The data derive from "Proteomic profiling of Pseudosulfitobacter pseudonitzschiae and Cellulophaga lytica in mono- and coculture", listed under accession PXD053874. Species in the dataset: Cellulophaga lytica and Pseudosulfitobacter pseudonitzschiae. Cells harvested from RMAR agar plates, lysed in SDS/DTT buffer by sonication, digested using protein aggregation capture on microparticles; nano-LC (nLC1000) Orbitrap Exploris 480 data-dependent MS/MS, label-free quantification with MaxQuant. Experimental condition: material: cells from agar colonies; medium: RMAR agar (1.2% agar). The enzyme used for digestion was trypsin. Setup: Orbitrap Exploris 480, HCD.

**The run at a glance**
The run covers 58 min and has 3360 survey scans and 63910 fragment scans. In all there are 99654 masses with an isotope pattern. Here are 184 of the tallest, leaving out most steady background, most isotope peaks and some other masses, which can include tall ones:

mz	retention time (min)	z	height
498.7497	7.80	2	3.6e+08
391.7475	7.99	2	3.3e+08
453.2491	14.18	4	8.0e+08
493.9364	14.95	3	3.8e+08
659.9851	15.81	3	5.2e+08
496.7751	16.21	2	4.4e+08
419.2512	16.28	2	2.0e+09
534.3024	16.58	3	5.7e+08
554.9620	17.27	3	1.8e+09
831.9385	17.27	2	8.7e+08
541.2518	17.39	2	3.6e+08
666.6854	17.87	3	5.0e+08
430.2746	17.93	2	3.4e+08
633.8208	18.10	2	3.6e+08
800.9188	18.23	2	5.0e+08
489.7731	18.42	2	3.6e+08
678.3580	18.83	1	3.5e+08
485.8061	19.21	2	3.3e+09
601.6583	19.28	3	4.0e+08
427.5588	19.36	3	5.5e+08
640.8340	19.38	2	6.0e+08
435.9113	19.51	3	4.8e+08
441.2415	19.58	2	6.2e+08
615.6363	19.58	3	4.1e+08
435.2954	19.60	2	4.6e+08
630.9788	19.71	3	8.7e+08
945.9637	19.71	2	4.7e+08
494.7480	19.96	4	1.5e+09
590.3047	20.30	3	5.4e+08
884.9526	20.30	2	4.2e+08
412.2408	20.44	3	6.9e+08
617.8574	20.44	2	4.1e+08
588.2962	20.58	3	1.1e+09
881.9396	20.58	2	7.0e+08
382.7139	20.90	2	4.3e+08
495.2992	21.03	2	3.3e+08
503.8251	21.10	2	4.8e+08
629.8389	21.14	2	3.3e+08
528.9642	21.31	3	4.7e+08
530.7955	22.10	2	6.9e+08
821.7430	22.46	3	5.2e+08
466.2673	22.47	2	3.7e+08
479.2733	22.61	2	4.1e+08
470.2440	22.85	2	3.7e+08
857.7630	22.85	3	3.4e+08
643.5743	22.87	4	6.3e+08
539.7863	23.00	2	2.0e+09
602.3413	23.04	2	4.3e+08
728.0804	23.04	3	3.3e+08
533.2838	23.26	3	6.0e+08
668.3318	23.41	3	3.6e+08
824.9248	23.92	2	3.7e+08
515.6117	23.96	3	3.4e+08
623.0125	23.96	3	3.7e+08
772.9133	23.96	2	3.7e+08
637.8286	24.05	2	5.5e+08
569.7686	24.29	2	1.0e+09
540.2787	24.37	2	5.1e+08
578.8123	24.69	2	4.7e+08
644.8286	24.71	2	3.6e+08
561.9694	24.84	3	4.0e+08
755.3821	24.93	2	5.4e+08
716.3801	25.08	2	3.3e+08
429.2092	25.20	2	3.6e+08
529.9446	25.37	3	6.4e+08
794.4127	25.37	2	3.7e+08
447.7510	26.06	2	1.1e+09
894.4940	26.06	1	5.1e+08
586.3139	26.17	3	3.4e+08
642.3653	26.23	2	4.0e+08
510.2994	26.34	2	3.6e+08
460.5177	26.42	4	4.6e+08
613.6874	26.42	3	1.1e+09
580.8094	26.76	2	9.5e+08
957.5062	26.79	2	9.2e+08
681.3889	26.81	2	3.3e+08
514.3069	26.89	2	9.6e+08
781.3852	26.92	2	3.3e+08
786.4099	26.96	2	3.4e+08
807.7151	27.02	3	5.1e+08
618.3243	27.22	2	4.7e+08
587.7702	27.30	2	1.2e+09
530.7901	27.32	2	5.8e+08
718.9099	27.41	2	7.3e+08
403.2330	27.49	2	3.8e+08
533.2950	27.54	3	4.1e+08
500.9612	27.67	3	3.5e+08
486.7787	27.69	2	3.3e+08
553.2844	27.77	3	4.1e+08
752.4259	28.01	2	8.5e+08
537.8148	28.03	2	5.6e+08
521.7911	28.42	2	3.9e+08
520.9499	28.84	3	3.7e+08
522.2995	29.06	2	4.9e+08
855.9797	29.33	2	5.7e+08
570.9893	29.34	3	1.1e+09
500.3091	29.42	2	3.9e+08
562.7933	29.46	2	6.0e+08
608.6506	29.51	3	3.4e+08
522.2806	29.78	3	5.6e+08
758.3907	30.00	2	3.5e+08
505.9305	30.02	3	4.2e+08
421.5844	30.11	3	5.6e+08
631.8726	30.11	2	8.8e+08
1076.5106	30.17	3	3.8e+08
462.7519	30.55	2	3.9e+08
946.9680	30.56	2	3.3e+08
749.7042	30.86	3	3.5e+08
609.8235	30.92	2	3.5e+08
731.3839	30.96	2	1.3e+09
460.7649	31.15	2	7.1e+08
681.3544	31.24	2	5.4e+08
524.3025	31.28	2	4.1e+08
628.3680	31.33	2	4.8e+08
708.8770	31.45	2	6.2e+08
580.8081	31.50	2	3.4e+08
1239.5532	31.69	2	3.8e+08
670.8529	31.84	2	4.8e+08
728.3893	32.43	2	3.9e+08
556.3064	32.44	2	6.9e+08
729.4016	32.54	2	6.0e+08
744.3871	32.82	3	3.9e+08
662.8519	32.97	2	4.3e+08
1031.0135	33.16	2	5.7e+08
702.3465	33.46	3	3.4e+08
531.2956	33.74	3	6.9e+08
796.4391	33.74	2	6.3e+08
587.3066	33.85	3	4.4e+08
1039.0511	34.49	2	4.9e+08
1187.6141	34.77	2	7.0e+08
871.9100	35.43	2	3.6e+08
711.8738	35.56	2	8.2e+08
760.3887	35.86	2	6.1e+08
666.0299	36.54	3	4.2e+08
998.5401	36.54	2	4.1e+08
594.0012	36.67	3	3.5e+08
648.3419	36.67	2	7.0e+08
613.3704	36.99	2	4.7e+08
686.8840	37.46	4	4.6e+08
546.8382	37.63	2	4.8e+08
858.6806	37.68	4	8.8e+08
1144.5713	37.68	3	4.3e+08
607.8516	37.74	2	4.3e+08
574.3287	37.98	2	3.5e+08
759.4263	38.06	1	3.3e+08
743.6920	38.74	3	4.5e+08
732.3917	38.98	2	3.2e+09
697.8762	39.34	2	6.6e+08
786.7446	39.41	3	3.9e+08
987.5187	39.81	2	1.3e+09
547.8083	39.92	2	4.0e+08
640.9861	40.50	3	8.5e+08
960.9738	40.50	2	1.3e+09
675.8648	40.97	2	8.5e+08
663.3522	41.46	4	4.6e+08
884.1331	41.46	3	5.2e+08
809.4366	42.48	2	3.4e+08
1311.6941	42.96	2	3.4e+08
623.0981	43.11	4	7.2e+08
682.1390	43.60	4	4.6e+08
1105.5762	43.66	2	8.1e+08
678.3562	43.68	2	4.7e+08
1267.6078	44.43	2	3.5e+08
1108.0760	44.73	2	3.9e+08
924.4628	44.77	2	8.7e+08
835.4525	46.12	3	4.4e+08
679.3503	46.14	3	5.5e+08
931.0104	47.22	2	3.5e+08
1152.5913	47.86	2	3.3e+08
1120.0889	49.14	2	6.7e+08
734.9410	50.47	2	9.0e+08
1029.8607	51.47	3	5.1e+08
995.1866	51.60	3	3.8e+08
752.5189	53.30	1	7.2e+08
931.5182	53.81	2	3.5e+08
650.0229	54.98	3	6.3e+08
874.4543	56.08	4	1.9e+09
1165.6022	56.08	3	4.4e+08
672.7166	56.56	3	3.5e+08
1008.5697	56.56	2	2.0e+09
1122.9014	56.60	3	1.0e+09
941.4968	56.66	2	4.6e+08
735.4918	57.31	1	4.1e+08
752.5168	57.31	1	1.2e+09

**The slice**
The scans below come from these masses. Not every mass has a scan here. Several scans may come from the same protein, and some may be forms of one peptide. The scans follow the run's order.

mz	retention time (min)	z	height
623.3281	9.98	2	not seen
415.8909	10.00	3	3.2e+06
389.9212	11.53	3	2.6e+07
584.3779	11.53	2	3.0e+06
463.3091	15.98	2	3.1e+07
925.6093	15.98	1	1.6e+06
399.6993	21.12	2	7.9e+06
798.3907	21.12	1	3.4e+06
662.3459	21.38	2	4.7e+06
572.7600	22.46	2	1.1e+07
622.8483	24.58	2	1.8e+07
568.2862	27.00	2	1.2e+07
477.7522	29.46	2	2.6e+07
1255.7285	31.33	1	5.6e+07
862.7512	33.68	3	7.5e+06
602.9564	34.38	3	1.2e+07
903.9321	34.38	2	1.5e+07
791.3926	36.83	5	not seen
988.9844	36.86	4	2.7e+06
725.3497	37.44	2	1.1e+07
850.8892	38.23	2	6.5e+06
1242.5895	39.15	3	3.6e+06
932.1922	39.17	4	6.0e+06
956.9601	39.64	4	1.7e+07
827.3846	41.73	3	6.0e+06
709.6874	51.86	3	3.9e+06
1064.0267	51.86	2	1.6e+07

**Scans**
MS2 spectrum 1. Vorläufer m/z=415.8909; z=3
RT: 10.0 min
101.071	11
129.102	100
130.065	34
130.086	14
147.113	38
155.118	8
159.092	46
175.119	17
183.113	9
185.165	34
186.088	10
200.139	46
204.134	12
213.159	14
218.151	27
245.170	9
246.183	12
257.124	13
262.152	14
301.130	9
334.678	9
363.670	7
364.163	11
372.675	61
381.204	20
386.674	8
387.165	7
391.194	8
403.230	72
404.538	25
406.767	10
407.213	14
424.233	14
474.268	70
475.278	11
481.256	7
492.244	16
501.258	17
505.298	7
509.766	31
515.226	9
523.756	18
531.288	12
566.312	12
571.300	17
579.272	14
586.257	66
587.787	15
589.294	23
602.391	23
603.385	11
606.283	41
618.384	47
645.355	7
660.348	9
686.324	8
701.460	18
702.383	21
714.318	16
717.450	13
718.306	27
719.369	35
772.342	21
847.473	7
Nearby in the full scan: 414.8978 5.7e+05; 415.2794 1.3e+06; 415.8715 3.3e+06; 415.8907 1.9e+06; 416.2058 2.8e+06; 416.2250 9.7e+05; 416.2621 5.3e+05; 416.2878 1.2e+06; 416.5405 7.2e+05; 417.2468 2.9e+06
Peptide: NLGNKINTESR
Certainty: 0.99
Fragment ions:
ion	m/z
y_1	175.12
a_2	200.14
y_2	262.15
y_3	391.19
y_7^2	424.23
y_8^2	481.26
y_4	492.24
y_9-NH3^2	501.26
y_9^2	509.77
y_10^2	566.31
y_5	606.28
y_6	719.37
y_7	847.47
Looks chimeric with: AQRDDWAGQAK [z=3] - y_1 147.11, y_2 218.15, y_4 403.23, y_5 474.27, b_5 586.26, y_6 660.35, b_6 772.34

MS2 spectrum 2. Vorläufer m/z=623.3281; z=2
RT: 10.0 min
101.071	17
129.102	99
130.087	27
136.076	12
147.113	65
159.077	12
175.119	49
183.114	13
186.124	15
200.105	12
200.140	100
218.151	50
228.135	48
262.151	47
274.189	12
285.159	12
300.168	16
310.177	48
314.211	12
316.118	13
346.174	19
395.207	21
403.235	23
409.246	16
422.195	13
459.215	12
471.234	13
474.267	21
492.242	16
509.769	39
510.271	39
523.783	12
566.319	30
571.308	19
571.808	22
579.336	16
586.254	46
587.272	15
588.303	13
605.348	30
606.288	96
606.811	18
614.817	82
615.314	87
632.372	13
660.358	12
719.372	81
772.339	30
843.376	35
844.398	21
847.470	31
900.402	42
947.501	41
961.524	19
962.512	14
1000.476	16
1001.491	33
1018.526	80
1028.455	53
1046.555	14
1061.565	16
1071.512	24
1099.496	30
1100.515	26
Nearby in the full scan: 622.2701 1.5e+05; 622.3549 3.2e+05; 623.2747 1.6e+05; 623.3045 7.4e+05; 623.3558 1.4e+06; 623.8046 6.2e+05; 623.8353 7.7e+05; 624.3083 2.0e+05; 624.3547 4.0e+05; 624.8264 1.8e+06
The same neutral mass as scan 1, in a different charge state and at about the same time. Recurring here: that scan's y_1, y_2, y_4, y_5, y_6, y_7, y_9^2 and y_10^2.
Peptide: NLGNKINTESR
Certainty: 0.90
Fragment ions:
ion	m/z
y_1	175.12
a_2	200.14
b_2	228.14
y_2	262.15
b_3	285.16
internal-GNK	300.17
y_4	492.24
y_9^2	509.77
b_5-NH3	510.27
y_10^2	566.32
y_5	606.29
p-NH3^2	614.82
p-NH3^2 isotope	615.31
y_6	719.37
y_7	847.47
y_8	961.52
y_9-NH3	1001.49
y_9	1018.53
Looks chimeric with: AQRDDWAGQAK [z=2] - y_1 147.11, b_2 200.11, y_2 218.15, y_4 403.24, b_4 471.23, y_5 474.27, b_6 772.34, b_7 843.38, b_8 900.40, b_9 1028.46, b_10 1099.50

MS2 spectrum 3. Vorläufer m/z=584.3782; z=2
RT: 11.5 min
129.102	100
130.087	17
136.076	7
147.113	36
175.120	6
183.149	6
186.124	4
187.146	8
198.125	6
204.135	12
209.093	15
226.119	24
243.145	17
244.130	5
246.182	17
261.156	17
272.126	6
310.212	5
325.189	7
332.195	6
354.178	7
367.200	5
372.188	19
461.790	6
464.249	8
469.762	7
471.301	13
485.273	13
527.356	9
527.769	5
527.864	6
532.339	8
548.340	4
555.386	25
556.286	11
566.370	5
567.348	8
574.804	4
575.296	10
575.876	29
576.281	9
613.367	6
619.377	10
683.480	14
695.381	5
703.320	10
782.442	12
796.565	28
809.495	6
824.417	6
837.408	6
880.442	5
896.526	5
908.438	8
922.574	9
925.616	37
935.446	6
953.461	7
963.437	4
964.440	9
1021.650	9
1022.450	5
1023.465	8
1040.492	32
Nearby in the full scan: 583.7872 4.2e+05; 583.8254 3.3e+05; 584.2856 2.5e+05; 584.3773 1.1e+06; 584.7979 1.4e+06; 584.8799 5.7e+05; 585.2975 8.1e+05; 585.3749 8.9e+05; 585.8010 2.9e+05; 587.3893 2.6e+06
Peptide: NKELKPVIVK
Certainty: 0.99
Fragment ions:
ion	m/z
y_1-H2O	129.10
y_1-NH3	130.09
y_1	147.11
b_2-NH3	226.12
b_2	243.15
y_2	246.18
internal-PVI	310.21
b_3-H2O	354.18
b_3	372.19
b_8^2	461.79
b_4	485.27
y_9^2	527.36
y_5	555.39
b_5	613.37
y_6	683.48
y_7	796.57
b_7	809.50
b_8	922.57
y_8	925.62
b_9	1021.65
Looks chimeric with: KSEEYSLANK [z=2] - y_2 261.16, y_3 332.20, y_7 824.42, b_8 908.44, y_8 953.46, y_9 1040.49

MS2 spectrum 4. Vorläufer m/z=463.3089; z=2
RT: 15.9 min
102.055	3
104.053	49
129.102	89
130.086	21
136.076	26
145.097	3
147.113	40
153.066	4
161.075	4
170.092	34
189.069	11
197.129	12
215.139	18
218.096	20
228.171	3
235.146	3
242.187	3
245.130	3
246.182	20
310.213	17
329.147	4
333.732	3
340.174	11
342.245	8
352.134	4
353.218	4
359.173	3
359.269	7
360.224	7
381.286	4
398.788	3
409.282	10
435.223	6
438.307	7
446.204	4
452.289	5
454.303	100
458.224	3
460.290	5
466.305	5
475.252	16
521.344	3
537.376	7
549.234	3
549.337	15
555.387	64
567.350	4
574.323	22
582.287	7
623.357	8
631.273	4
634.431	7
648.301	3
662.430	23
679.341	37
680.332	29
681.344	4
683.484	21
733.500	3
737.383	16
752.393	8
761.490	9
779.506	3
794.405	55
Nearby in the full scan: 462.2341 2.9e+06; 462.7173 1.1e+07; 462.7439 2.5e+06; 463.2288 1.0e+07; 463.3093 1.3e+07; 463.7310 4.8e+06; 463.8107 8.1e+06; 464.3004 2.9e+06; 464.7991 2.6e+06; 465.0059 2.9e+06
Relative to scan 3, this peptide measures about 242.14 Da lighter. The peaks in common include that scan's y_1, y_2, y_5 and y_6. Shifted by that mass: that scan's b_7 to 567.35 (b_5 here), b_9 to 779.51 (b_7 here).
Peptide: ELKPVIVK
Certainty: 0.99
Fragment ions:
ion	m/z
a_1	102.06
y_1-H2O	129.10
y_1-NH3	130.09
y_1	147.11
a_2	215.14
y_2-H2O	228.17
y_2	246.18
internal-PVI	310.21
y_6-NH3^2	333.73
y_6^2	342.25
b_3-H2O	353.22
y_3	359.27
y_7^2	398.79
internal-PVIV	409.28
internal-LKPV	438.31
p-H2O^2	454.30
b_5-H2O	549.34
y_5	555.39
b_5	567.35
b_6-H2O	662.43
y_6	683.48
b_7-H2O	761.49
b_7	779.51
Looks chimeric with: MGYVDNVK [z=2] - b_2 189.07, b_3 352.13, y_3 360.22, y_4 475.25, y_5 574.32, y_6 737.38, y_7 794.41

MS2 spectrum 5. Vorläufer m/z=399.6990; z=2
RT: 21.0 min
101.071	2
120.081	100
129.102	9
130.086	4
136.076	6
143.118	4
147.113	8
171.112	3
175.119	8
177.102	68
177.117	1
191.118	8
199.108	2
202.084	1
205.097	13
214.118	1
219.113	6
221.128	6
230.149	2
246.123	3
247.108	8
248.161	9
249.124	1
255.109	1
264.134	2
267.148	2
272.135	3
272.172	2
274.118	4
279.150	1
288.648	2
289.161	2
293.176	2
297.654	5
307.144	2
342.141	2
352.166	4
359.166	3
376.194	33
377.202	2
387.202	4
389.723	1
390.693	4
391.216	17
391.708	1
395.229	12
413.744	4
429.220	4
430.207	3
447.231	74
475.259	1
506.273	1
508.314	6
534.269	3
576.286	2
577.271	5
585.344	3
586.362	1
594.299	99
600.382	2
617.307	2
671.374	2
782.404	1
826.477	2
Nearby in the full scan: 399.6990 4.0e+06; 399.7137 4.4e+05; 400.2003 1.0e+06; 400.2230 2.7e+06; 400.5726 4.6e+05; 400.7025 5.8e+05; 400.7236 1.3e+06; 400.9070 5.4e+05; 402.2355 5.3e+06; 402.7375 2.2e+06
Peptide: GFFASNR
Certainty: 0.99
Fragment ions:
ion	m/z
immonium F	120.08
y_1	175.12
a_2	177.10
internal-FA-CO	191.12
internal-SN	202.08
b_2	205.10
internal-FA	219.11
y_2-NH3	272.14
y_5-H2O^2	288.65
y_2	289.16
y_5^2	297.65
b_3	352.17
y_3-NH3	359.17
y_3	376.19
p-H2O^2	390.69
y_4-H2O	429.22
y_4-NH3	430.21
y_4	447.23
y_5-H2O	576.29
y_5-NH3	577.27
y_5	594.30

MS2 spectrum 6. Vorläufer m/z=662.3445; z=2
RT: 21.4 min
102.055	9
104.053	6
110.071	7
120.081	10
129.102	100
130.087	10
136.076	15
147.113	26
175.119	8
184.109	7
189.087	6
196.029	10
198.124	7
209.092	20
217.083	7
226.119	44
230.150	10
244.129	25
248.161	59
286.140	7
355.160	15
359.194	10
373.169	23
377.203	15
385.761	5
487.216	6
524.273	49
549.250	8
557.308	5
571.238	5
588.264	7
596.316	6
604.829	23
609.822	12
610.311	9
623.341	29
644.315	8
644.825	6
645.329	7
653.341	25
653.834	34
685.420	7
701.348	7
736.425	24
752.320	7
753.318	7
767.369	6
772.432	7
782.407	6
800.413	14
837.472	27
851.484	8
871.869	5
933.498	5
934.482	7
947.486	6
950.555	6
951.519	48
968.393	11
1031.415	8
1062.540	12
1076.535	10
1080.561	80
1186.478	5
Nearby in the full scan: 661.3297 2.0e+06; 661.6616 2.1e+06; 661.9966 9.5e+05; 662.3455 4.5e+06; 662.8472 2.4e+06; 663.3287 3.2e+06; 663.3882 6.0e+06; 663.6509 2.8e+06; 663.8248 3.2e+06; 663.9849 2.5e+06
Peptide: DKENTLVFETK
Certainty: 0.99
Fragment ions:
ion	m/z
immonium E	102.06
immonium F	120.08
y_1-H2O	129.10
y_1-NH3	130.09
y_1	147.11
b_2-H2O	226.12
y_2-H2O	230.15
b_2	244.13
y_2	248.16
b_3-H2O	355.16
y_3-H2O	359.19
b_3	373.17
y_3	377.20
b_4	487.22
y_4	524.27
b_5-NH3	571.24
b_5	588.26
y_10-NH3^2	596.32
y_10^2	604.83
y_5	623.34
p-H2O^2	653.34
p-NH3^2	653.83
b_6	701.35
y_6	736.43
b_7-H2O	782.41
b_7	800.41
y_7	837.47
y_8-H2O	933.50
y_8-NH3	934.48
b_8	947.49
y_8	951.52
y_9-H2O	1062.54
b_9	1076.54
y_9	1080.56

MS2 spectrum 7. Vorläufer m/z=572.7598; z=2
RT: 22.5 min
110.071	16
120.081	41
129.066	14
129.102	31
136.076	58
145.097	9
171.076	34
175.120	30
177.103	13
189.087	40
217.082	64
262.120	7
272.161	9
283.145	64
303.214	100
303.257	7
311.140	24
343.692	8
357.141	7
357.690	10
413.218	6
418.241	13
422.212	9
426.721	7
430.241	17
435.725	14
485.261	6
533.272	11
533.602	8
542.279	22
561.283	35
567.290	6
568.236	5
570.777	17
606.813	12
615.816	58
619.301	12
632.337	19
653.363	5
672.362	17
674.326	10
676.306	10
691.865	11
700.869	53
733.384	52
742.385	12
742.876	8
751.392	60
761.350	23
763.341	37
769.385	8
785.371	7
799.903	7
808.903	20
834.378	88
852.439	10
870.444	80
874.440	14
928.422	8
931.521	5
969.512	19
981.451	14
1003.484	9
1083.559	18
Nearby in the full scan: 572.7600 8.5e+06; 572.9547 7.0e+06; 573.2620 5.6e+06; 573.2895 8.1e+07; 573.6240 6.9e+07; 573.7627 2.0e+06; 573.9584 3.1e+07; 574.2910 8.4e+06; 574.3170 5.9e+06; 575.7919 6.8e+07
Peptide: YFASDMPGTR
Certainty: 0.99
Fragment ions:
ion	m/z
immonium F	120.08
immonium Y	136.08
y_1	175.12
a_2	283.15
b_2	311.14
y_4-NH3	413.22
y_4	430.24
y_5	561.28
y_6	676.31
y_7	763.34
y_8	834.38
y_9	981.45

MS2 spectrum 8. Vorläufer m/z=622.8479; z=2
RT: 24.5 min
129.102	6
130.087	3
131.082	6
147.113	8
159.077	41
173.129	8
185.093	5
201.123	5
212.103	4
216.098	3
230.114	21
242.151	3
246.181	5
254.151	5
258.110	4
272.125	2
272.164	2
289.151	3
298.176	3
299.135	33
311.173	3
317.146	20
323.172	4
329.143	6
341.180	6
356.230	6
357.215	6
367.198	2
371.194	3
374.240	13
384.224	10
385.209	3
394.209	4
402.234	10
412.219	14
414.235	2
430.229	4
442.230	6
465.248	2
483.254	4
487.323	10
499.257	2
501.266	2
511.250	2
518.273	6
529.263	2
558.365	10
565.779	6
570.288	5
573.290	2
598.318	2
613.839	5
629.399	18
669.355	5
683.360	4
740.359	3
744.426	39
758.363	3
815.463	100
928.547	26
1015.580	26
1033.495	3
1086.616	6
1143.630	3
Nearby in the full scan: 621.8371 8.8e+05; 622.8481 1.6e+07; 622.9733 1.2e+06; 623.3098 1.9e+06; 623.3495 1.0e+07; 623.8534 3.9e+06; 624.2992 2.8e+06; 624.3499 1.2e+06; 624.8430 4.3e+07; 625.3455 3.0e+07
Peptide: TGASIADAAIQVK
Certainty: 0.99
Fragment ions:
ion	m/z
y_1-H2O	129.10
y_1-NH3	130.09
a_2	131.08
y_1	147.11
b_2	159.08
internal-SI-CO	173.13
internal-SI	201.12
b_3-H2O	212.10
internal-GAS	216.10
b_3	230.11
internal-IQ	242.15
y_2	246.18
internal-ADA	258.11
a_4	289.15
b_4-H2O	299.14
b_4	317.15
y_3-H2O	356.23
y_3-NH3	357.22
internal-IADA	371.19
y_3	374.24
internal-AAIQ	384.22
a_5	402.23
b_5-H2O	412.22
b_5	430.23
b_6-H2O	483.25
y_4	487.32
b_6	501.27
y_5	558.37
p-H2O^2	613.84
y_6	629.40
b_9-H2O	740.36
y_7	744.43
b_9	758.36
y_8	815.46
y_9	928.55
y_10	1015.58
y_11	1086.62
y_12	1143.63

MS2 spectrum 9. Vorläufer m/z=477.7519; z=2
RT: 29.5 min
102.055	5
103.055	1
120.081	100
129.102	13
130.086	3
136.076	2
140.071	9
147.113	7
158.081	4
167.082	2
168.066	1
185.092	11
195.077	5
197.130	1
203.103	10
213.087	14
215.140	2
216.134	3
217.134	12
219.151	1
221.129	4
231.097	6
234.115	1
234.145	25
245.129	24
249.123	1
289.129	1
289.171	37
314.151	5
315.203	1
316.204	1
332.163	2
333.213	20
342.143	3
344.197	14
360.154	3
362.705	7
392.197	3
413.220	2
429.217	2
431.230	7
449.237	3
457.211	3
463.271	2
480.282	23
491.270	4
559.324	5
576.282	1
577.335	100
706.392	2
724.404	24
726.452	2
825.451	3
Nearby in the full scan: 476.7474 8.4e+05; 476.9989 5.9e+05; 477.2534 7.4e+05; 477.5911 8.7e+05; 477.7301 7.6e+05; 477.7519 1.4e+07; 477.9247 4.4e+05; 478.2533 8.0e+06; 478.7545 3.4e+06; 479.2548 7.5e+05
Peptide: ETFPFVSK
Certainty: 0.99
Fragment ions:
ion	m/z
a_1	102.06
immonium F	120.08
y_1-H2O	129.10
y_1-NH3	130.09
y_1	147.11
a_2	203.10
b_2-H2O	213.09
y_2-H2O	216.13
internal-FP-CO	217.13
internal-TF-CO	221.13
b_2	231.10
y_2	234.15
internal-FP	245.13
internal-TF	249.12
y_5^2	289.17
y_3-H2O	315.20
y_3	333.21
internal-PFV	344.20
b_3-H2O	360.15
y_6^2	362.71
internal-FPF	392.20
internal-PFVS	431.23
b_4-H2O	457.21
y_4	480.28
internal-FPFV	491.27
y_5-H2O	559.32
y_5	577.34
y_6-H2O	706.39
y_6	724.40
y_7	825.45

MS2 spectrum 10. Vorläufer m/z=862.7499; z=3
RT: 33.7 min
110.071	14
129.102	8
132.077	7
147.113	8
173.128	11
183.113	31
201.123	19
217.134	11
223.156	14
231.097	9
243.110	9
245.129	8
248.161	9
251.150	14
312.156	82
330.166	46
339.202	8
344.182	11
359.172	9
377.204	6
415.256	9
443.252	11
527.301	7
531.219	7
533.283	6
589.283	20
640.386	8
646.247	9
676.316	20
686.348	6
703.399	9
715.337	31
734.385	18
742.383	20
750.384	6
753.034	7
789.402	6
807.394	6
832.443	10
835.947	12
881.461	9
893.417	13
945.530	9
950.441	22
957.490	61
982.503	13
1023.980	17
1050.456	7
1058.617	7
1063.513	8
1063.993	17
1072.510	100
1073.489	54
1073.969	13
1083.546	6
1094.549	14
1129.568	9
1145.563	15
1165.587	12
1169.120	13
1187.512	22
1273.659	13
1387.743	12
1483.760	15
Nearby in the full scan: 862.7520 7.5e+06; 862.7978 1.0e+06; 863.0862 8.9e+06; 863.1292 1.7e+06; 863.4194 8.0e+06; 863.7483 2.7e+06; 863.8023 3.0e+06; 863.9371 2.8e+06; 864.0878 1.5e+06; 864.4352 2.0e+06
Peptide: VTELPFNGDDFSVAHPALSPDETK
Certainty: 0.99
Fragment ions:
ion	m/z
immonium H	110.07
y_1-H2O	129.10
y_1	147.11
a_2	173.13
b_2-H2O	183.11
b_2	201.12
internal-PF-CO	217.13
internal-TE	231.10
internal-PF	245.13
y_2	248.16
b_3-H2O	312.16
b_3	330.17
internal-TEL	344.18
internal-PFN	359.17
y_3	377.20
a_4	415.26
b_4	443.25
internal-PFNGD	531.22
y_5	589.28
internal-PFNGDD	646.25
y_6	676.32
y_21^3	753.03
y_7	789.40
y_15^2	807.39
y_17^2	893.42
y_18^2	950.44
y_9	957.49
y_19^2	1023.98
y_20-NH3^2	1063.99
y_20^2	1072.51
y_10	1094.55
y_11	1165.59
Looks chimeric with: NQPLQYTFPANFTGK [z=2] - b_2 243.11, y_7 734.39, y_9 982.50, y_10 1145.56, y_13 1483.76

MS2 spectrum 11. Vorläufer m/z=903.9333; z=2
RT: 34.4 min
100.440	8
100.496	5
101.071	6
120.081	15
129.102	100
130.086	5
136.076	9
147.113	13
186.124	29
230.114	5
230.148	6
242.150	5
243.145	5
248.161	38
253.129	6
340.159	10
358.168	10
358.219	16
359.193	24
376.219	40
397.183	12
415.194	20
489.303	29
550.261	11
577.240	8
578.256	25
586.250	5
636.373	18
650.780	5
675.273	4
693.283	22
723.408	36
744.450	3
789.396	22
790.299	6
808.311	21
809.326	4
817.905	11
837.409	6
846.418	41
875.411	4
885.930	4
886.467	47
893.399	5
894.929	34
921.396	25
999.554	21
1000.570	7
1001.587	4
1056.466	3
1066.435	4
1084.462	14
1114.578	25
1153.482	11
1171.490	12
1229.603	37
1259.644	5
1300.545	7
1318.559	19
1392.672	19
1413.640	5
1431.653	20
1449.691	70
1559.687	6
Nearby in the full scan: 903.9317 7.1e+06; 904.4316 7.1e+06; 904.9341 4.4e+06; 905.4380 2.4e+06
Peptide: DGGKGYDDIYSFIQTK
Certainty: 0.99
Fragment ions:
ion	m/z
immonium Q	101.07
immonium F	120.08
y_1-H2O	129.10
y_1-NH3	130.09
immonium Y	136.08
y_1	147.11
internal-GK	186.12
internal-QT	230.11
y_2-H2O	230.15
internal-IQ	242.15
internal-GGK	243.15
y_2	248.16
b_4-H2O	340.16
b_4	358.17
y_3-NH3	359.19
y_3	376.22
b_5-H2O	397.18
b_5	415.19
y_4	489.30
a_6	550.26
b_11-H2O^2	577.24
b_6	578.26
b_11^2	586.25
y_5	636.37
b_12-H2O^2	650.78
b_7-H2O	675.27
b_7	693.28
y_6	723.41
y_13^2	789.40
b_8-H2O	790.30
b_8	808.31
y_14^2	817.91
y_15-H2O^2	837.41
y_15^2	846.42
y_7	886.47
a_9	893.40
p-H2O^2	894.93
b_9	921.40
y_8	999.55
a_10	1056.47
b_10	1084.46
y_9	1114.58
b_11-H2O	1153.48
b_11	1171.49
y_10	1229.60
b_12-H2O	1300.55
b_12	1318.56
y_11	1392.67
b_13-H2O	1413.64
b_13	1431.65
y_12	1449.69

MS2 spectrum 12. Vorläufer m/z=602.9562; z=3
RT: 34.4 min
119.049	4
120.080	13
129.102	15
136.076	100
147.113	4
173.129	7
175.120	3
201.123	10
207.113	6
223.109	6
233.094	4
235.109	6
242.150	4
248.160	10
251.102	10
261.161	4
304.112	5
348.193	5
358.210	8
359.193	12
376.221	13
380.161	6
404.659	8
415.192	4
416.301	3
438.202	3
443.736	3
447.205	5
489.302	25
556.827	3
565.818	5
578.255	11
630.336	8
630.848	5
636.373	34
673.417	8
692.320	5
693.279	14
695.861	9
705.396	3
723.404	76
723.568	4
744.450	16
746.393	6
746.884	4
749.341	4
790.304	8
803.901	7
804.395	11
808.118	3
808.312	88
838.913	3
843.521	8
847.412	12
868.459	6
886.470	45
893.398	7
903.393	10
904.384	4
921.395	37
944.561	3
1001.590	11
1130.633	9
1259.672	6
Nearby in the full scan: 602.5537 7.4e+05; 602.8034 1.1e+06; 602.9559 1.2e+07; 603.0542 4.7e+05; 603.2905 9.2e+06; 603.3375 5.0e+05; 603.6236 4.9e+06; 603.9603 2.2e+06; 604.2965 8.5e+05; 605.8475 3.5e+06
Same neutral mass as scan 11, in a different charge state and at about the same time. Shared peaks include that scan's b_9, y_1, y_2, y_3, y_4, y_5, y_6 and y_7.
Peptide: DGGKGYDDIYSFIQTK
Certainty: 0.99
Fragment ions:
ion	m/z
immonium F	120.08
y_1-H2O	129.10
immonium Y	136.08
y_1	147.11
internal-SF-CO	207.11
internal-YS-CO	223.11
internal-YS-H2O	233.09
internal-SF	235.11
internal-IQ	242.15
y_2	248.16
internal-YS	251.10
internal-FI	261.16
internal-SFI	348.19
y_3-H2O	358.21
y_3-NH3	359.19
y_3	376.22
b_8^2	404.66
b_5	415.19
y_7^2	443.74
y_4	489.30
b_6	578.26
y_5	636.37
b_7	693.28
y_6-H2O	705.40
y_6	723.40
b_8-H2O	790.30
b_8	808.31
y_7-H2O	868.46
y_7	886.47
a_9	893.40
b_9-H2O	903.39
b_9-NH3	904.38
b_9	921.40

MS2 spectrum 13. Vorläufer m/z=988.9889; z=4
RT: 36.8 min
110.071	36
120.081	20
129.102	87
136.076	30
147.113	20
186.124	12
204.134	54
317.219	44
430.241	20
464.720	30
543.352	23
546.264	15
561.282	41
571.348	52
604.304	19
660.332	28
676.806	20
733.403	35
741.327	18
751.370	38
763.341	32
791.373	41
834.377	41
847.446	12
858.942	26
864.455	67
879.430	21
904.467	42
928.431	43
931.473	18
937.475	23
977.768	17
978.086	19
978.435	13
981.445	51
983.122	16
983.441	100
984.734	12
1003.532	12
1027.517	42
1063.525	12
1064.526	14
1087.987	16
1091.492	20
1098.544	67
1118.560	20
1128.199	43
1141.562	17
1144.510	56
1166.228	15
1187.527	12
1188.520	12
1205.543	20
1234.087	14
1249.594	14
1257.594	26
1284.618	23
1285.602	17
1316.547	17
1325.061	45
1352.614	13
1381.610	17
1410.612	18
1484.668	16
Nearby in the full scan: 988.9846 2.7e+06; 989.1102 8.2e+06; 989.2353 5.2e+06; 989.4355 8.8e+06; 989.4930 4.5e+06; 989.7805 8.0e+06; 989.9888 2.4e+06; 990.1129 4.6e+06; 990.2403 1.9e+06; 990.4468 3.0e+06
Compared with scan 7, the neutral mass is about 2808.42 Da heavier. The peaks in common include that scan's y_4, y_5, y_7, y_8 and y_9.
Peptide: KVTELPFNGDDFSVAHPALSPDETKLYFASDMPGTR
Certainty: 0.90
Fragment ions:
ion	m/z
immonium H	110.07
immonium F	120.08
immonium Y	136.08
y_4	430.24
a_5	543.35
y_5	561.28
b_5	571.35
y_7	763.34
y_8	834.38
b_16^2	879.43
y_9	981.45
p-NH3^4	984.73
b_20^2	1063.53
y_20^2	1098.54
y_31^3	1128.20
y_10	1144.51
b_23^2	1234.09
y_11	1257.59
b_24^2	1284.62
Looks chimeric with: RFNWFLYNNNDEFNYHMNNDLGK [z=3] - y_1 147.11, y_2 204.13, y_3 317.22, b_4 604.30, y_6 660.33, b_5 751.37, y_7 791.37, b_6 864.46, y_8 928.43, b_7 1027.52, y_9 1091.49, b_8 1141.56, y_10 1205.54, y_11 1352.61, b_11 1484.67

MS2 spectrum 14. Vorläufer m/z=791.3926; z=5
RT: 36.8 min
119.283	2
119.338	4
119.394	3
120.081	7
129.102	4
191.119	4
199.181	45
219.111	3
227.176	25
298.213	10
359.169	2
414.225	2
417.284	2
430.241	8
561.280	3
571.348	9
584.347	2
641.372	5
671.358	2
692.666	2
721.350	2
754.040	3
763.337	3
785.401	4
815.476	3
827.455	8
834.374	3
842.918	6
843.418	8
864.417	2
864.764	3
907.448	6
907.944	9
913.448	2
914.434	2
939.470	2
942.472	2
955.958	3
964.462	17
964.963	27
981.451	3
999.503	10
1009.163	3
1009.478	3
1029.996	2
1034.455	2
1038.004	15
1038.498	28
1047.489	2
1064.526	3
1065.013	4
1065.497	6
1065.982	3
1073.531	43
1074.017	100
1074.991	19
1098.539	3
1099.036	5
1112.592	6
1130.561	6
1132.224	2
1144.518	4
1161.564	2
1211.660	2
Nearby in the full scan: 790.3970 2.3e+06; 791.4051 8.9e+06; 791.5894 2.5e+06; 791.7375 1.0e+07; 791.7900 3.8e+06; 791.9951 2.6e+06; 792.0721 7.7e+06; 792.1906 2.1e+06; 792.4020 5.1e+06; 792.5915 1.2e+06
The same neutral mass as scan 13, at another charge and at about the same time. Shared peaks include that scan's b_5, y_4, y_5, y_7, y_8, y_9, y_10 and y_20^2.
Peptide: KVTELPFNGDDFSVAHPALSPDETKLYFASDMPGTR
Certainty: 0.90
Fragment ions:
ion	m/z
immonium F	120.08
y_4	430.24
y_5	561.28
b_5	571.35
y_7	763.34
b_7	815.48
y_8	834.37
y_16^2	914.43
y_9	981.45
y_20^2	1098.54
y_20^2 isotope	1099.04
y_10	1144.52
Looks chimeric with: LIAFNEDTQEVIGDWGPRPSK [z=3] - b_2 227.18, b_3 298.21, y_6 641.37, y_7 827.46, y_9 999.50, y_10 1112.59, y_11 1211.66

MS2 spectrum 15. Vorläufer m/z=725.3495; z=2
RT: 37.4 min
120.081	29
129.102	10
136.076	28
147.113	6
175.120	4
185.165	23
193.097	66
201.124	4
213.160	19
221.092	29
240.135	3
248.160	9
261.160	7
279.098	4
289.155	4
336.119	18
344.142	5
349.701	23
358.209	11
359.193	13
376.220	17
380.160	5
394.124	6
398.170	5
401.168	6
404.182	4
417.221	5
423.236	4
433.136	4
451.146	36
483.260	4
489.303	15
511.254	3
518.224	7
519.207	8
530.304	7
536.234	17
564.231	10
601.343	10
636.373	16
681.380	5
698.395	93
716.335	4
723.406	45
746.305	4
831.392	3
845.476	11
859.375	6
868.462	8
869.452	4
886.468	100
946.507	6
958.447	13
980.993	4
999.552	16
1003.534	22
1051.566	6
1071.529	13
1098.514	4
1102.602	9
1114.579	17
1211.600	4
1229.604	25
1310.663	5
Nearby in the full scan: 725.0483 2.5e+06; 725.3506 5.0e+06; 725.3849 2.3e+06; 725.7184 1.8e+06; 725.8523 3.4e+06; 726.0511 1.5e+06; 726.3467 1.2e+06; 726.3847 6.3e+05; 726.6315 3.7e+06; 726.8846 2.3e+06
Against scan 12, this peptide measures about 357.16 Da lighter. Shared peaks include scan 12's y_1, y_2, y_3, y_4, y_5, y_6 and y_7. Moved by the same mass: scan 12's b_6 to 221.09 (b_2 here), b_7 to 336.12 (b_3 here), b_8 to 451.15 (b_4 here), b_9 to 564.23 (b_5 here).
Peptide: GYDDIYSFIQTK
Certainty: 0.99
Fragment ions:
ion	m/z
immonium F	120.08
y_1-H2O	129.10
immonium Y	136.08
y_1	147.11
a_2	193.10
b_2	221.09
y_2	248.16
internal-FI	261.16
internal-YD	279.10
b_3	336.12
y_3-H2O	358.21
y_3-NH3	359.19
y_3	376.22
internal-YSF-H2O	380.16
internal-YDD	394.12
internal-YSF	398.17
b_4-H2O	433.14
b_4	451.15
y_4	489.30
internal-IYSF	511.25
a_5	536.23
b_5	564.23
y_5	636.37
y_6	723.41
y_7-H2O	868.46
y_7	886.47
y_8	999.55
y_9	1114.58
y_10-H2O	1211.60
y_10	1229.60

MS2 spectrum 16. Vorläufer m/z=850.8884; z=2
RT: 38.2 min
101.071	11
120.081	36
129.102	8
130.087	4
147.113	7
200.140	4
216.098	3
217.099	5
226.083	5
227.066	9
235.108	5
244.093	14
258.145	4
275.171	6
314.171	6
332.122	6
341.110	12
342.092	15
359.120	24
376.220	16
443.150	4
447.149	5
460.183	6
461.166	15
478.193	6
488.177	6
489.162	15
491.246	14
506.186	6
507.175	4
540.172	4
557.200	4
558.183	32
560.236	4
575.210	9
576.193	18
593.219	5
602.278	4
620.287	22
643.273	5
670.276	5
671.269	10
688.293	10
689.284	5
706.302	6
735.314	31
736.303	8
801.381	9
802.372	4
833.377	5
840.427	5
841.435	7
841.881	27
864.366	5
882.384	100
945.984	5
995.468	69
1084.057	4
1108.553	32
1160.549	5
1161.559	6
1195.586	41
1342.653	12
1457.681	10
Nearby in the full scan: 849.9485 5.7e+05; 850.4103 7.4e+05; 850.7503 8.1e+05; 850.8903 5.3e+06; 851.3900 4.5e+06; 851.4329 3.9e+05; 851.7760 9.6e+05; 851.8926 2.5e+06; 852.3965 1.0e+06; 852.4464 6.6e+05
Peptide: QDDFSLIFDEDTQK
Certainty: 0.99
Fragment ions:
ion	m/z
a_1	101.07
immonium F	120.08
y_1-H2O	129.10
y_1-NH3	130.09
y_1	147.11
a_2	216.10
internal-FS-H2O	217.10
b_2-H2O	226.08
b_2-NH3	227.07
internal-FS	235.11
b_2	244.09
y_2-NH3	258.15
y_2	275.17
b_3-H2O	341.11
b_3-NH3	342.09
b_3	359.12
y_3	376.22
a_4	478.19
b_4-H2O	488.18
b_4-NH3	489.16
y_4	491.25
b_4	506.19
internal-FDED	507.18
b_5-H2O	575.21
b_5-NH3	576.19
b_5	593.22
y_5-H2O	602.28
y_5	620.29
b_6-H2O	688.29
b_6-NH3	689.28
b_6	706.30
y_6	735.31
b_7-H2O	801.38
p-H2O^2	841.88
y_7-H2O	864.37
y_7	882.38
y_8	995.47
y_9	1108.55
y_10	1195.59
y_11	1342.65
y_12	1457.68

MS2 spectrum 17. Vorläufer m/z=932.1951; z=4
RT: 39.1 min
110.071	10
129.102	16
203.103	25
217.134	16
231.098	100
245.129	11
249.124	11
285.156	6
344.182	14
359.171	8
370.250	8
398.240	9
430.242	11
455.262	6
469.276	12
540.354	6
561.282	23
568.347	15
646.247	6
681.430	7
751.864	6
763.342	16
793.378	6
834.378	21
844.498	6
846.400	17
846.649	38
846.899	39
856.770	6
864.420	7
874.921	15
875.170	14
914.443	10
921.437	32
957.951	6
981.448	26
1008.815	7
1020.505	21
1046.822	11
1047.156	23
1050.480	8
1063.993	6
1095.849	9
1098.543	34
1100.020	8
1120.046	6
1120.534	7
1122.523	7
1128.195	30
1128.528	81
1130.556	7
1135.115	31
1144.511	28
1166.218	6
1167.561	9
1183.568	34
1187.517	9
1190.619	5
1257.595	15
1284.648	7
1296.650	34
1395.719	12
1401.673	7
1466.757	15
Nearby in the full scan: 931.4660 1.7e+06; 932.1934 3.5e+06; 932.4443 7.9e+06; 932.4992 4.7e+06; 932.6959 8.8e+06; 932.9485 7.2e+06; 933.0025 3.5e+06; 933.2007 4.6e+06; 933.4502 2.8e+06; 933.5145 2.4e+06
Compared with scan 13, the neutral mass is about 227.18 Da lighter. The peaks in common include scan 13's y_5, y_7, y_8, y_9, y_10, y_11, y_20^2 and y_31^3. Moved by the same mass: scan 13's b_5 to 344.18 (b_3 here).
Peptide: TELPFNGDDFSVAHPALSPDETKLYFASDMPGTR
Certainty: 0.90
Fragment ions:
ion	m/z
immonium H	110.07
a_2	203.10
b_2	231.10
b_3	344.18
internal-PFN	359.17
y_4	430.24
y_5	561.28
internal-PFNGDD	646.25
y_7	763.34
y_8	834.38
y_31^4	846.40
y_31^4 isotope	846.65
y_31^4 2nd isotope	846.90
y_17^2	957.95
y_9	981.45
y_28^3	1008.82
y_29^3	1046.82
y_29^3 isotope	1047.16
y_30^3	1095.85
y_20^2	1098.54
y_31^3	1128.20
y_31^3 isotope	1128.53
y_10	1144.51
y_11	1257.60

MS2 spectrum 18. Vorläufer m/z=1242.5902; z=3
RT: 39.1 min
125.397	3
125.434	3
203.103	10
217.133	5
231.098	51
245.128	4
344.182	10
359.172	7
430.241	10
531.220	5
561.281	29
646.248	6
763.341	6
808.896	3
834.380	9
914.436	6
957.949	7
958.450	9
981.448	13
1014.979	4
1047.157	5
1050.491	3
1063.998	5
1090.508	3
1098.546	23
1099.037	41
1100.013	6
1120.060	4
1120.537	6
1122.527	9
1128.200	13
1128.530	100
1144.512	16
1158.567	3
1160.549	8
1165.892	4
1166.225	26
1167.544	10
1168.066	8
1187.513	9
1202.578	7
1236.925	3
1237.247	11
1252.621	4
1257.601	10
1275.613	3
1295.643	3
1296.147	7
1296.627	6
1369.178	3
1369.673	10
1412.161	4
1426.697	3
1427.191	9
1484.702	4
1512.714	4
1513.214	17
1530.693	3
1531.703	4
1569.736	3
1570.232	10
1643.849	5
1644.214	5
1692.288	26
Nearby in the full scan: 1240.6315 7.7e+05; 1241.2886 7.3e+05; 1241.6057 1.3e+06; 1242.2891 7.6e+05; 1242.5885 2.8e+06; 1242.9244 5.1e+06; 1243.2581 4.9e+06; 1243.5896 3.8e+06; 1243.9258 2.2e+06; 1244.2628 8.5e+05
Same neutral mass as scan 17, in a different charge state and at about the same time. The peaks in common include scan 17's y_7, y_8, y_9, y_10, y_11, y_17^2, y_20^2 and y_31^3.
Peptide: TELPFNGDDFSVAHPALSPDETKLYFASDMPGTR
Certainty: 0.99
Fragment ions:
ion	m/z
a_2	203.10
b_2	231.10
b_3	344.18
internal-PFN	359.17
y_4	430.24
internal-PFNGD	531.22
y_5	561.28
internal-PFNGDD	646.25
y_7	763.34
y_8	834.38
y_16^2	914.44
y_17^2	957.95
y_17^2 isotope	958.45
y_9	981.45
y_20^2	1098.55
y_31^3	1128.20
y_10	1144.51
y_21-NH3^2	1158.57
y_32^3	1165.89
y_22^2	1202.58
p-NH3^3	1236.93
y_11	1257.60
y_24^2	1295.64
y_24^2 isotope	1296.15
y_25^2	1369.18
y_25^2 isotope	1369.67
y_26^2	1426.70
y_26^2 isotope	1427.19
y_28^2	1512.71
b_14	1530.69
b_14 isotope	1531.70
y_29^2	1569.74
y_29^2 isotope	1570.23

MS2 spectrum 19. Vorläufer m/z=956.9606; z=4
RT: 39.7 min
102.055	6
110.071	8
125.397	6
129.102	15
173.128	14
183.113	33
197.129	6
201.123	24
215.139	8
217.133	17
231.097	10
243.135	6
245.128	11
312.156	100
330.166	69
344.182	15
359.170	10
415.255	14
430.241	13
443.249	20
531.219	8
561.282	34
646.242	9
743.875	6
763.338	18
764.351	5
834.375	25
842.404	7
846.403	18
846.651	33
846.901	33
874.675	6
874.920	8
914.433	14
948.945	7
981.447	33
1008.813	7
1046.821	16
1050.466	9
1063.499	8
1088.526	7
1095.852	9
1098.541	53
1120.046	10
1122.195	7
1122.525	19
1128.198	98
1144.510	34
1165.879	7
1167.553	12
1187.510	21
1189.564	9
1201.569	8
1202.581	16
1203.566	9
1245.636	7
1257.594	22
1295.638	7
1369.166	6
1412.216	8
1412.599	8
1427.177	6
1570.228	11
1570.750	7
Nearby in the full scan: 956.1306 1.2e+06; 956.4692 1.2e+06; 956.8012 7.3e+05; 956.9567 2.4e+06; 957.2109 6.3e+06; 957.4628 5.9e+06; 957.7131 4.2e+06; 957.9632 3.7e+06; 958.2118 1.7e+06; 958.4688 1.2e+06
Compared with scan 17, this peptide measures about 99.06 Da heavier. Recurring here: scan 17's y_9, y_10, y_11, y_20^2, y_28^3, y_29^3, y_30^3 and y_31^3. Shifted by that mass: scan 17's b_2 to 330.17 (b_3 here), b_3 to 443.25 (b_4 here).
Peptide: VTELPFNGDDFSVAHPALSPDETKLYFASDMPGTR
Certainty: 0.99
Fragment ions:
ion	m/z
immonium E	102.06
immonium H	110.07
a_2	173.13
b_2-H2O	183.11
b_2	201.12
internal-EL-CO	215.14
internal-PF-CO	217.13
internal-TE	231.10
internal-EL	243.14
internal-PF	245.13
b_3-H2O	312.16
b_3	330.17
internal-TEL	344.18
internal-PFN	359.17
a_4	415.26
y_4	430.24
b_4	443.25
internal-PFNGD	531.22
y_5	561.28
y_13^2	743.88
y_7	763.34
y_8	834.38
y_32^4	874.68
y_32^4 isotope	874.92
y_16^2	914.43
y_17-H2O^2	948.95
y_9	981.45
y_28^3	1008.81
y_29^3	1046.82
y_30^3	1095.85
y_20^2	1098.54
y_31^3	1128.20
y_10	1144.51
y_32^3	1165.88
y_22^2	1202.58
y_11	1257.59
y_24^2	1295.64
y_25^2	1369.17

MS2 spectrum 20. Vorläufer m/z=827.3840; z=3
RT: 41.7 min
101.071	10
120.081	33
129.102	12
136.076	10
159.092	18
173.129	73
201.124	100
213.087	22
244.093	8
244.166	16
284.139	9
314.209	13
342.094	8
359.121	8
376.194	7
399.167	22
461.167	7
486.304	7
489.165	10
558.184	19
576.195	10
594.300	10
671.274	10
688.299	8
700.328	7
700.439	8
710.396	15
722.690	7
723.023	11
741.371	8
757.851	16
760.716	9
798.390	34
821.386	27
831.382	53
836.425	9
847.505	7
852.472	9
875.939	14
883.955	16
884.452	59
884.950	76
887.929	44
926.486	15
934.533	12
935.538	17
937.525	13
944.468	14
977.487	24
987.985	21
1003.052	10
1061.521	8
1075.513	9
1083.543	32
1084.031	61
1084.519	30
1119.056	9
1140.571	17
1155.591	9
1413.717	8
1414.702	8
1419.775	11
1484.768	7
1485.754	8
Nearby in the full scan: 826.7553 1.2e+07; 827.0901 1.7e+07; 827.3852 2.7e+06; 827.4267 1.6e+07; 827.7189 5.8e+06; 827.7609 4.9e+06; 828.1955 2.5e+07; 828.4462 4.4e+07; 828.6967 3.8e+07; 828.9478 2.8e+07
Relative to scan 16, the neutral mass is about 779.37 Da heavier. Shared peaks include scan 16's b_2 and b_3. Moved by the same mass: scan 16's y_1 to 926.49 (y_8 here), y_3 to 1155.59 (y_10 here).
Peptide: QDDFSLIFDEDTQKGFFASNR
Certainty: 0.99
Fragment ions:
ion	m/z
a_1	101.07
immonium F	120.08
b_2	244.09
b_3-NH3	342.09
b_3	359.12
y_3	376.19
b_4-NH3	489.17
b_5-NH3	576.20
y_5	594.30
b_6-H2O	688.30
y_12^2	700.33
y_6	741.37
y_13^2	757.85
y_7	798.39
p-H2O^3	821.39
y_14^2	831.38
y_15^2	887.93
y_8	926.49
y_16^2	944.47
y_17^2	987.99
y_18^2	1061.52
y_10	1155.59
Looks chimeric with: TVLPDWPWANSNYSFTINKPK [z=3] - b_2 201.12, y_2 244.17, b_3 314.21, y_4 486.30, y_6 700.44, y_7 847.51, y_8 934.53

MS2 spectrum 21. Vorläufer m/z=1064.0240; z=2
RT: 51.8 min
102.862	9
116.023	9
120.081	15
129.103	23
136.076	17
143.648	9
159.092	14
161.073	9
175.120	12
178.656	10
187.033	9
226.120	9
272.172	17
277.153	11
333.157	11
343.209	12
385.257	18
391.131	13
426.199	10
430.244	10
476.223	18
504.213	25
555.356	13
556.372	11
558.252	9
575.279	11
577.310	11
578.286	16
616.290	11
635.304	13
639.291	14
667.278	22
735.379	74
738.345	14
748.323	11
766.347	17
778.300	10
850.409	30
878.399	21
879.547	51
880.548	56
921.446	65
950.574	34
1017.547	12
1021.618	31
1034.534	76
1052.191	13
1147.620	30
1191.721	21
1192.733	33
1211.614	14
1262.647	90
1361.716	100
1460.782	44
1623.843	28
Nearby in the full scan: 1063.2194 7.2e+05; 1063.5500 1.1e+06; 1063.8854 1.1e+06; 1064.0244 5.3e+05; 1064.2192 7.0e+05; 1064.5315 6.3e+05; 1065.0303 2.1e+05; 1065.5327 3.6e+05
Peptide: GM(+15.99)SDLFVVDIIADGTFSAPR
Certainty: 0.99
Fragment ions:
ion	m/z
immonium F	120.08
y_1	175.12
y_2	272.17
y_3	343.21
y_4	430.24
y_5	577.31
b_6	667.28
y_7	735.38
b_7	766.35
y_8	850.41
y_9	921.45
y_10	1034.53
y_11	1147.62
y_12	1262.65
y_13	1361.72
y_14	1460.78

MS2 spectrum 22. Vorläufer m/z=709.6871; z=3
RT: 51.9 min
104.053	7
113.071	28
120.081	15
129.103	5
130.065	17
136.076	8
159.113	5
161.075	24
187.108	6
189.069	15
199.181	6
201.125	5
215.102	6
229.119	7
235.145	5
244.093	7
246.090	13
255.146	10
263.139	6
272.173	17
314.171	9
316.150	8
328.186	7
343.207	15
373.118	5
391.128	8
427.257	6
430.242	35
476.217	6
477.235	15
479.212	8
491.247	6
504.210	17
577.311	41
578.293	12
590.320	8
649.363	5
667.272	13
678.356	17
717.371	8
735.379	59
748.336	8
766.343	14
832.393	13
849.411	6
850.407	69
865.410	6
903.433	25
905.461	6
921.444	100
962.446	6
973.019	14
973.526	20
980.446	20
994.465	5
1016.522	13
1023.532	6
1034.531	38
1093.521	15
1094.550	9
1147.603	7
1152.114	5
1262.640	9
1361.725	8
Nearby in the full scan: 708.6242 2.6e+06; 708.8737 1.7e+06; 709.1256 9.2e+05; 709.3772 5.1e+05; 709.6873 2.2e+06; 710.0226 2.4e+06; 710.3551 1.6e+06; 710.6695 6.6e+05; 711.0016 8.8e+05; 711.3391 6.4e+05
The same neutral mass as scan 21, in a different charge state and at about the same time. Shared peaks include scan 21's y_5, y_7, y_8, y_9, y_10, y_11, y_12 and y_13.
Peptide: GM(+15.99)SDLFVVDIIADGTFSAPR
Certainty: 0.99
Fragment ions:
ion	m/z
immonium M	104.05
immonium F	120.08
internal-VD-CO	187.11
internal-DL-CO	201.13
internal-VD	215.10
internal-DL	229.12
internal-ADG	244.09
y_2-NH3	255.15
y_2	272.17
internal-VVD	314.17
internal-SDL	316.15
internal-VDI	328.19
y_3	343.21
internal-VVDI	427.26
y_4	430.24
y_5	577.31
b_6	667.27
y_6	678.36
y_7-H2O	717.37
y_7	735.38
b_7-H2O	748.34
b_7	766.34
y_8-H2O	832.39
y_8	850.41
b_8	865.41
y_9-H2O	903.43
y_9	921.44
b_9-H2O	962.45
b_9	980.45
y_10-H2O	1016.52
y_10	1034.53
b_10	1093.52
y_11	1147.60
y_12	1262.64
y_13	1361.73

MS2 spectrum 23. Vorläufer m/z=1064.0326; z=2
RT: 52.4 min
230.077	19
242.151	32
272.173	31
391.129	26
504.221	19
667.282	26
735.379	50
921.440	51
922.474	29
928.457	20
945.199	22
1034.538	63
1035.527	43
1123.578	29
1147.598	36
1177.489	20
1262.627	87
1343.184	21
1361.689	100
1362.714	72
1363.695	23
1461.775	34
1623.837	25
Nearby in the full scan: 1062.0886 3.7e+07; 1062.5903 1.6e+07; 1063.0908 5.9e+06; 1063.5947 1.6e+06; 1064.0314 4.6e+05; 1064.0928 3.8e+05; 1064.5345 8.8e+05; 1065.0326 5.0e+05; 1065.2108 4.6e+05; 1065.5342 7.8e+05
The same neutral mass as scan 22, in a different charge state. Recurring here: scan 22's b_6, y_2, y_7, y_9, y_10, y_11 and y_12.
Peptide: GM(+15.99)SDLFVVDIIADGTFSAPR
Certainty: 0.90
Fragment ions:
ion	m/z
y_2	272.17
b_6	667.28
y_7	735.38
y_9	921.44
y_10	1034.54
y_19^2	1035.53
y_11	1147.60
y_12	1262.63
y_13	1361.69

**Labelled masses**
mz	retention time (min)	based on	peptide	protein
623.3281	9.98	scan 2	NLGNKINTESR	OmpA/MotB domain protein (F0RFW2)
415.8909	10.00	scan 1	NLGNKINTESR	OmpA/MotB domain protein (F0RFW2)
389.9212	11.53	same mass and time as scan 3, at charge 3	NKELKPVIVK	OmpA/MotB domain protein (F0RFW2)
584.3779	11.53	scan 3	NKELKPVIVK	OmpA/MotB domain protein (F0RFW2)
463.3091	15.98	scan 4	ELKPVIVK	OmpA/MotB domain protein (F0RFW2)
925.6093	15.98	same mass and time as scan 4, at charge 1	ELKPVIVK	OmpA/MotB domain protein (F0RFW2)
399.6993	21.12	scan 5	GFFASNR	OmpA/MotB domain protein (F0RFW2)
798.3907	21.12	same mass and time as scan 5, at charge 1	GFFASNR	OmpA/MotB domain protein (F0RFW2)
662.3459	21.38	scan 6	DKENTLVFETK	OmpA/MotB domain protein (F0RFW2)
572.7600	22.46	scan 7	YFASDMPGTR	OmpA/MotB domain protein (F0RFW2)
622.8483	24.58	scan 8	TGASIADAAIQVK	OmpA/MotB domain protein (F0RFW2)
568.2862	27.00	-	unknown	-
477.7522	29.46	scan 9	ETFPFVSK	OmpA/MotB domain protein (F0RFW2)
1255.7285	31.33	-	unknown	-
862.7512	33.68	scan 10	VTELPFNGDDFSVAHPALSPDETK	OmpA/MotB domain protein (F0RFW2)
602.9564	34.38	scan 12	DGGKGYDDIYSFIQTK	OmpA/MotB domain protein (F0RFW2)
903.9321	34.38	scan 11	DGGKGYDDIYSFIQTK	OmpA/MotB domain protein (F0RFW2)
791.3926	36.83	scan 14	KVTELPFNGDDFSVAHPALSPDETKLYFASDMPGTR	OmpA/MotB domain protein (F0RFW2)
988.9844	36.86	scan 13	KVTELPFNGDDFSVAHPALSPDETKLYFASDMPGTR	OmpA/MotB domain protein (F0RFW2)
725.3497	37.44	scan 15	GYDDIYSFIQTK	OmpA/MotB domain protein (F0RFW2)
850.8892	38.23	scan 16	QDDFSLIFDEDTQK	OmpA/MotB domain protein (F0RFW2)
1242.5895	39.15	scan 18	TELPFNGDDFSVAHPALSPDETKLYFASDMPGTR	OmpA/MotB domain protein (F0RFW2)
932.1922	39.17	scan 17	TELPFNGDDFSVAHPALSPDETKLYFASDMPGTR	OmpA/MotB domain protein (F0RFW2)
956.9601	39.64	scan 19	VTELPFNGDDFSVAHPALSPDETKLYFASDMPGTR	OmpA/MotB domain protein (F0RFW2)
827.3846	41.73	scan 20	QDDFSLIFDEDTQKGFFASNR	OmpA/MotB domain protein (F0RFW2)
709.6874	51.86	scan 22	GM(+15.99)SDLFVVDIIADGTFSAPR	OmpA/MotB domain protein (F0RFW2)
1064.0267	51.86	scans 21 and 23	GM(+15.99)SDLFVVDIIADGTFSAPR	OmpA/MotB domain protein (F0RFW2)

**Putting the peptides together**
- Scans 1, 2, 3, 4, 5, 6, 7, 8, 9, 10, 11, 12, 13, 14, 15, 16, 17, 18, 19, 20, 21, 22 and 23: 17 peptides of OmpA/MotB domain protein (Celly_0087, F0RFW2). These scans cover residues 270-344, 388-424, 443-466 and 505-514 of its 647 residues.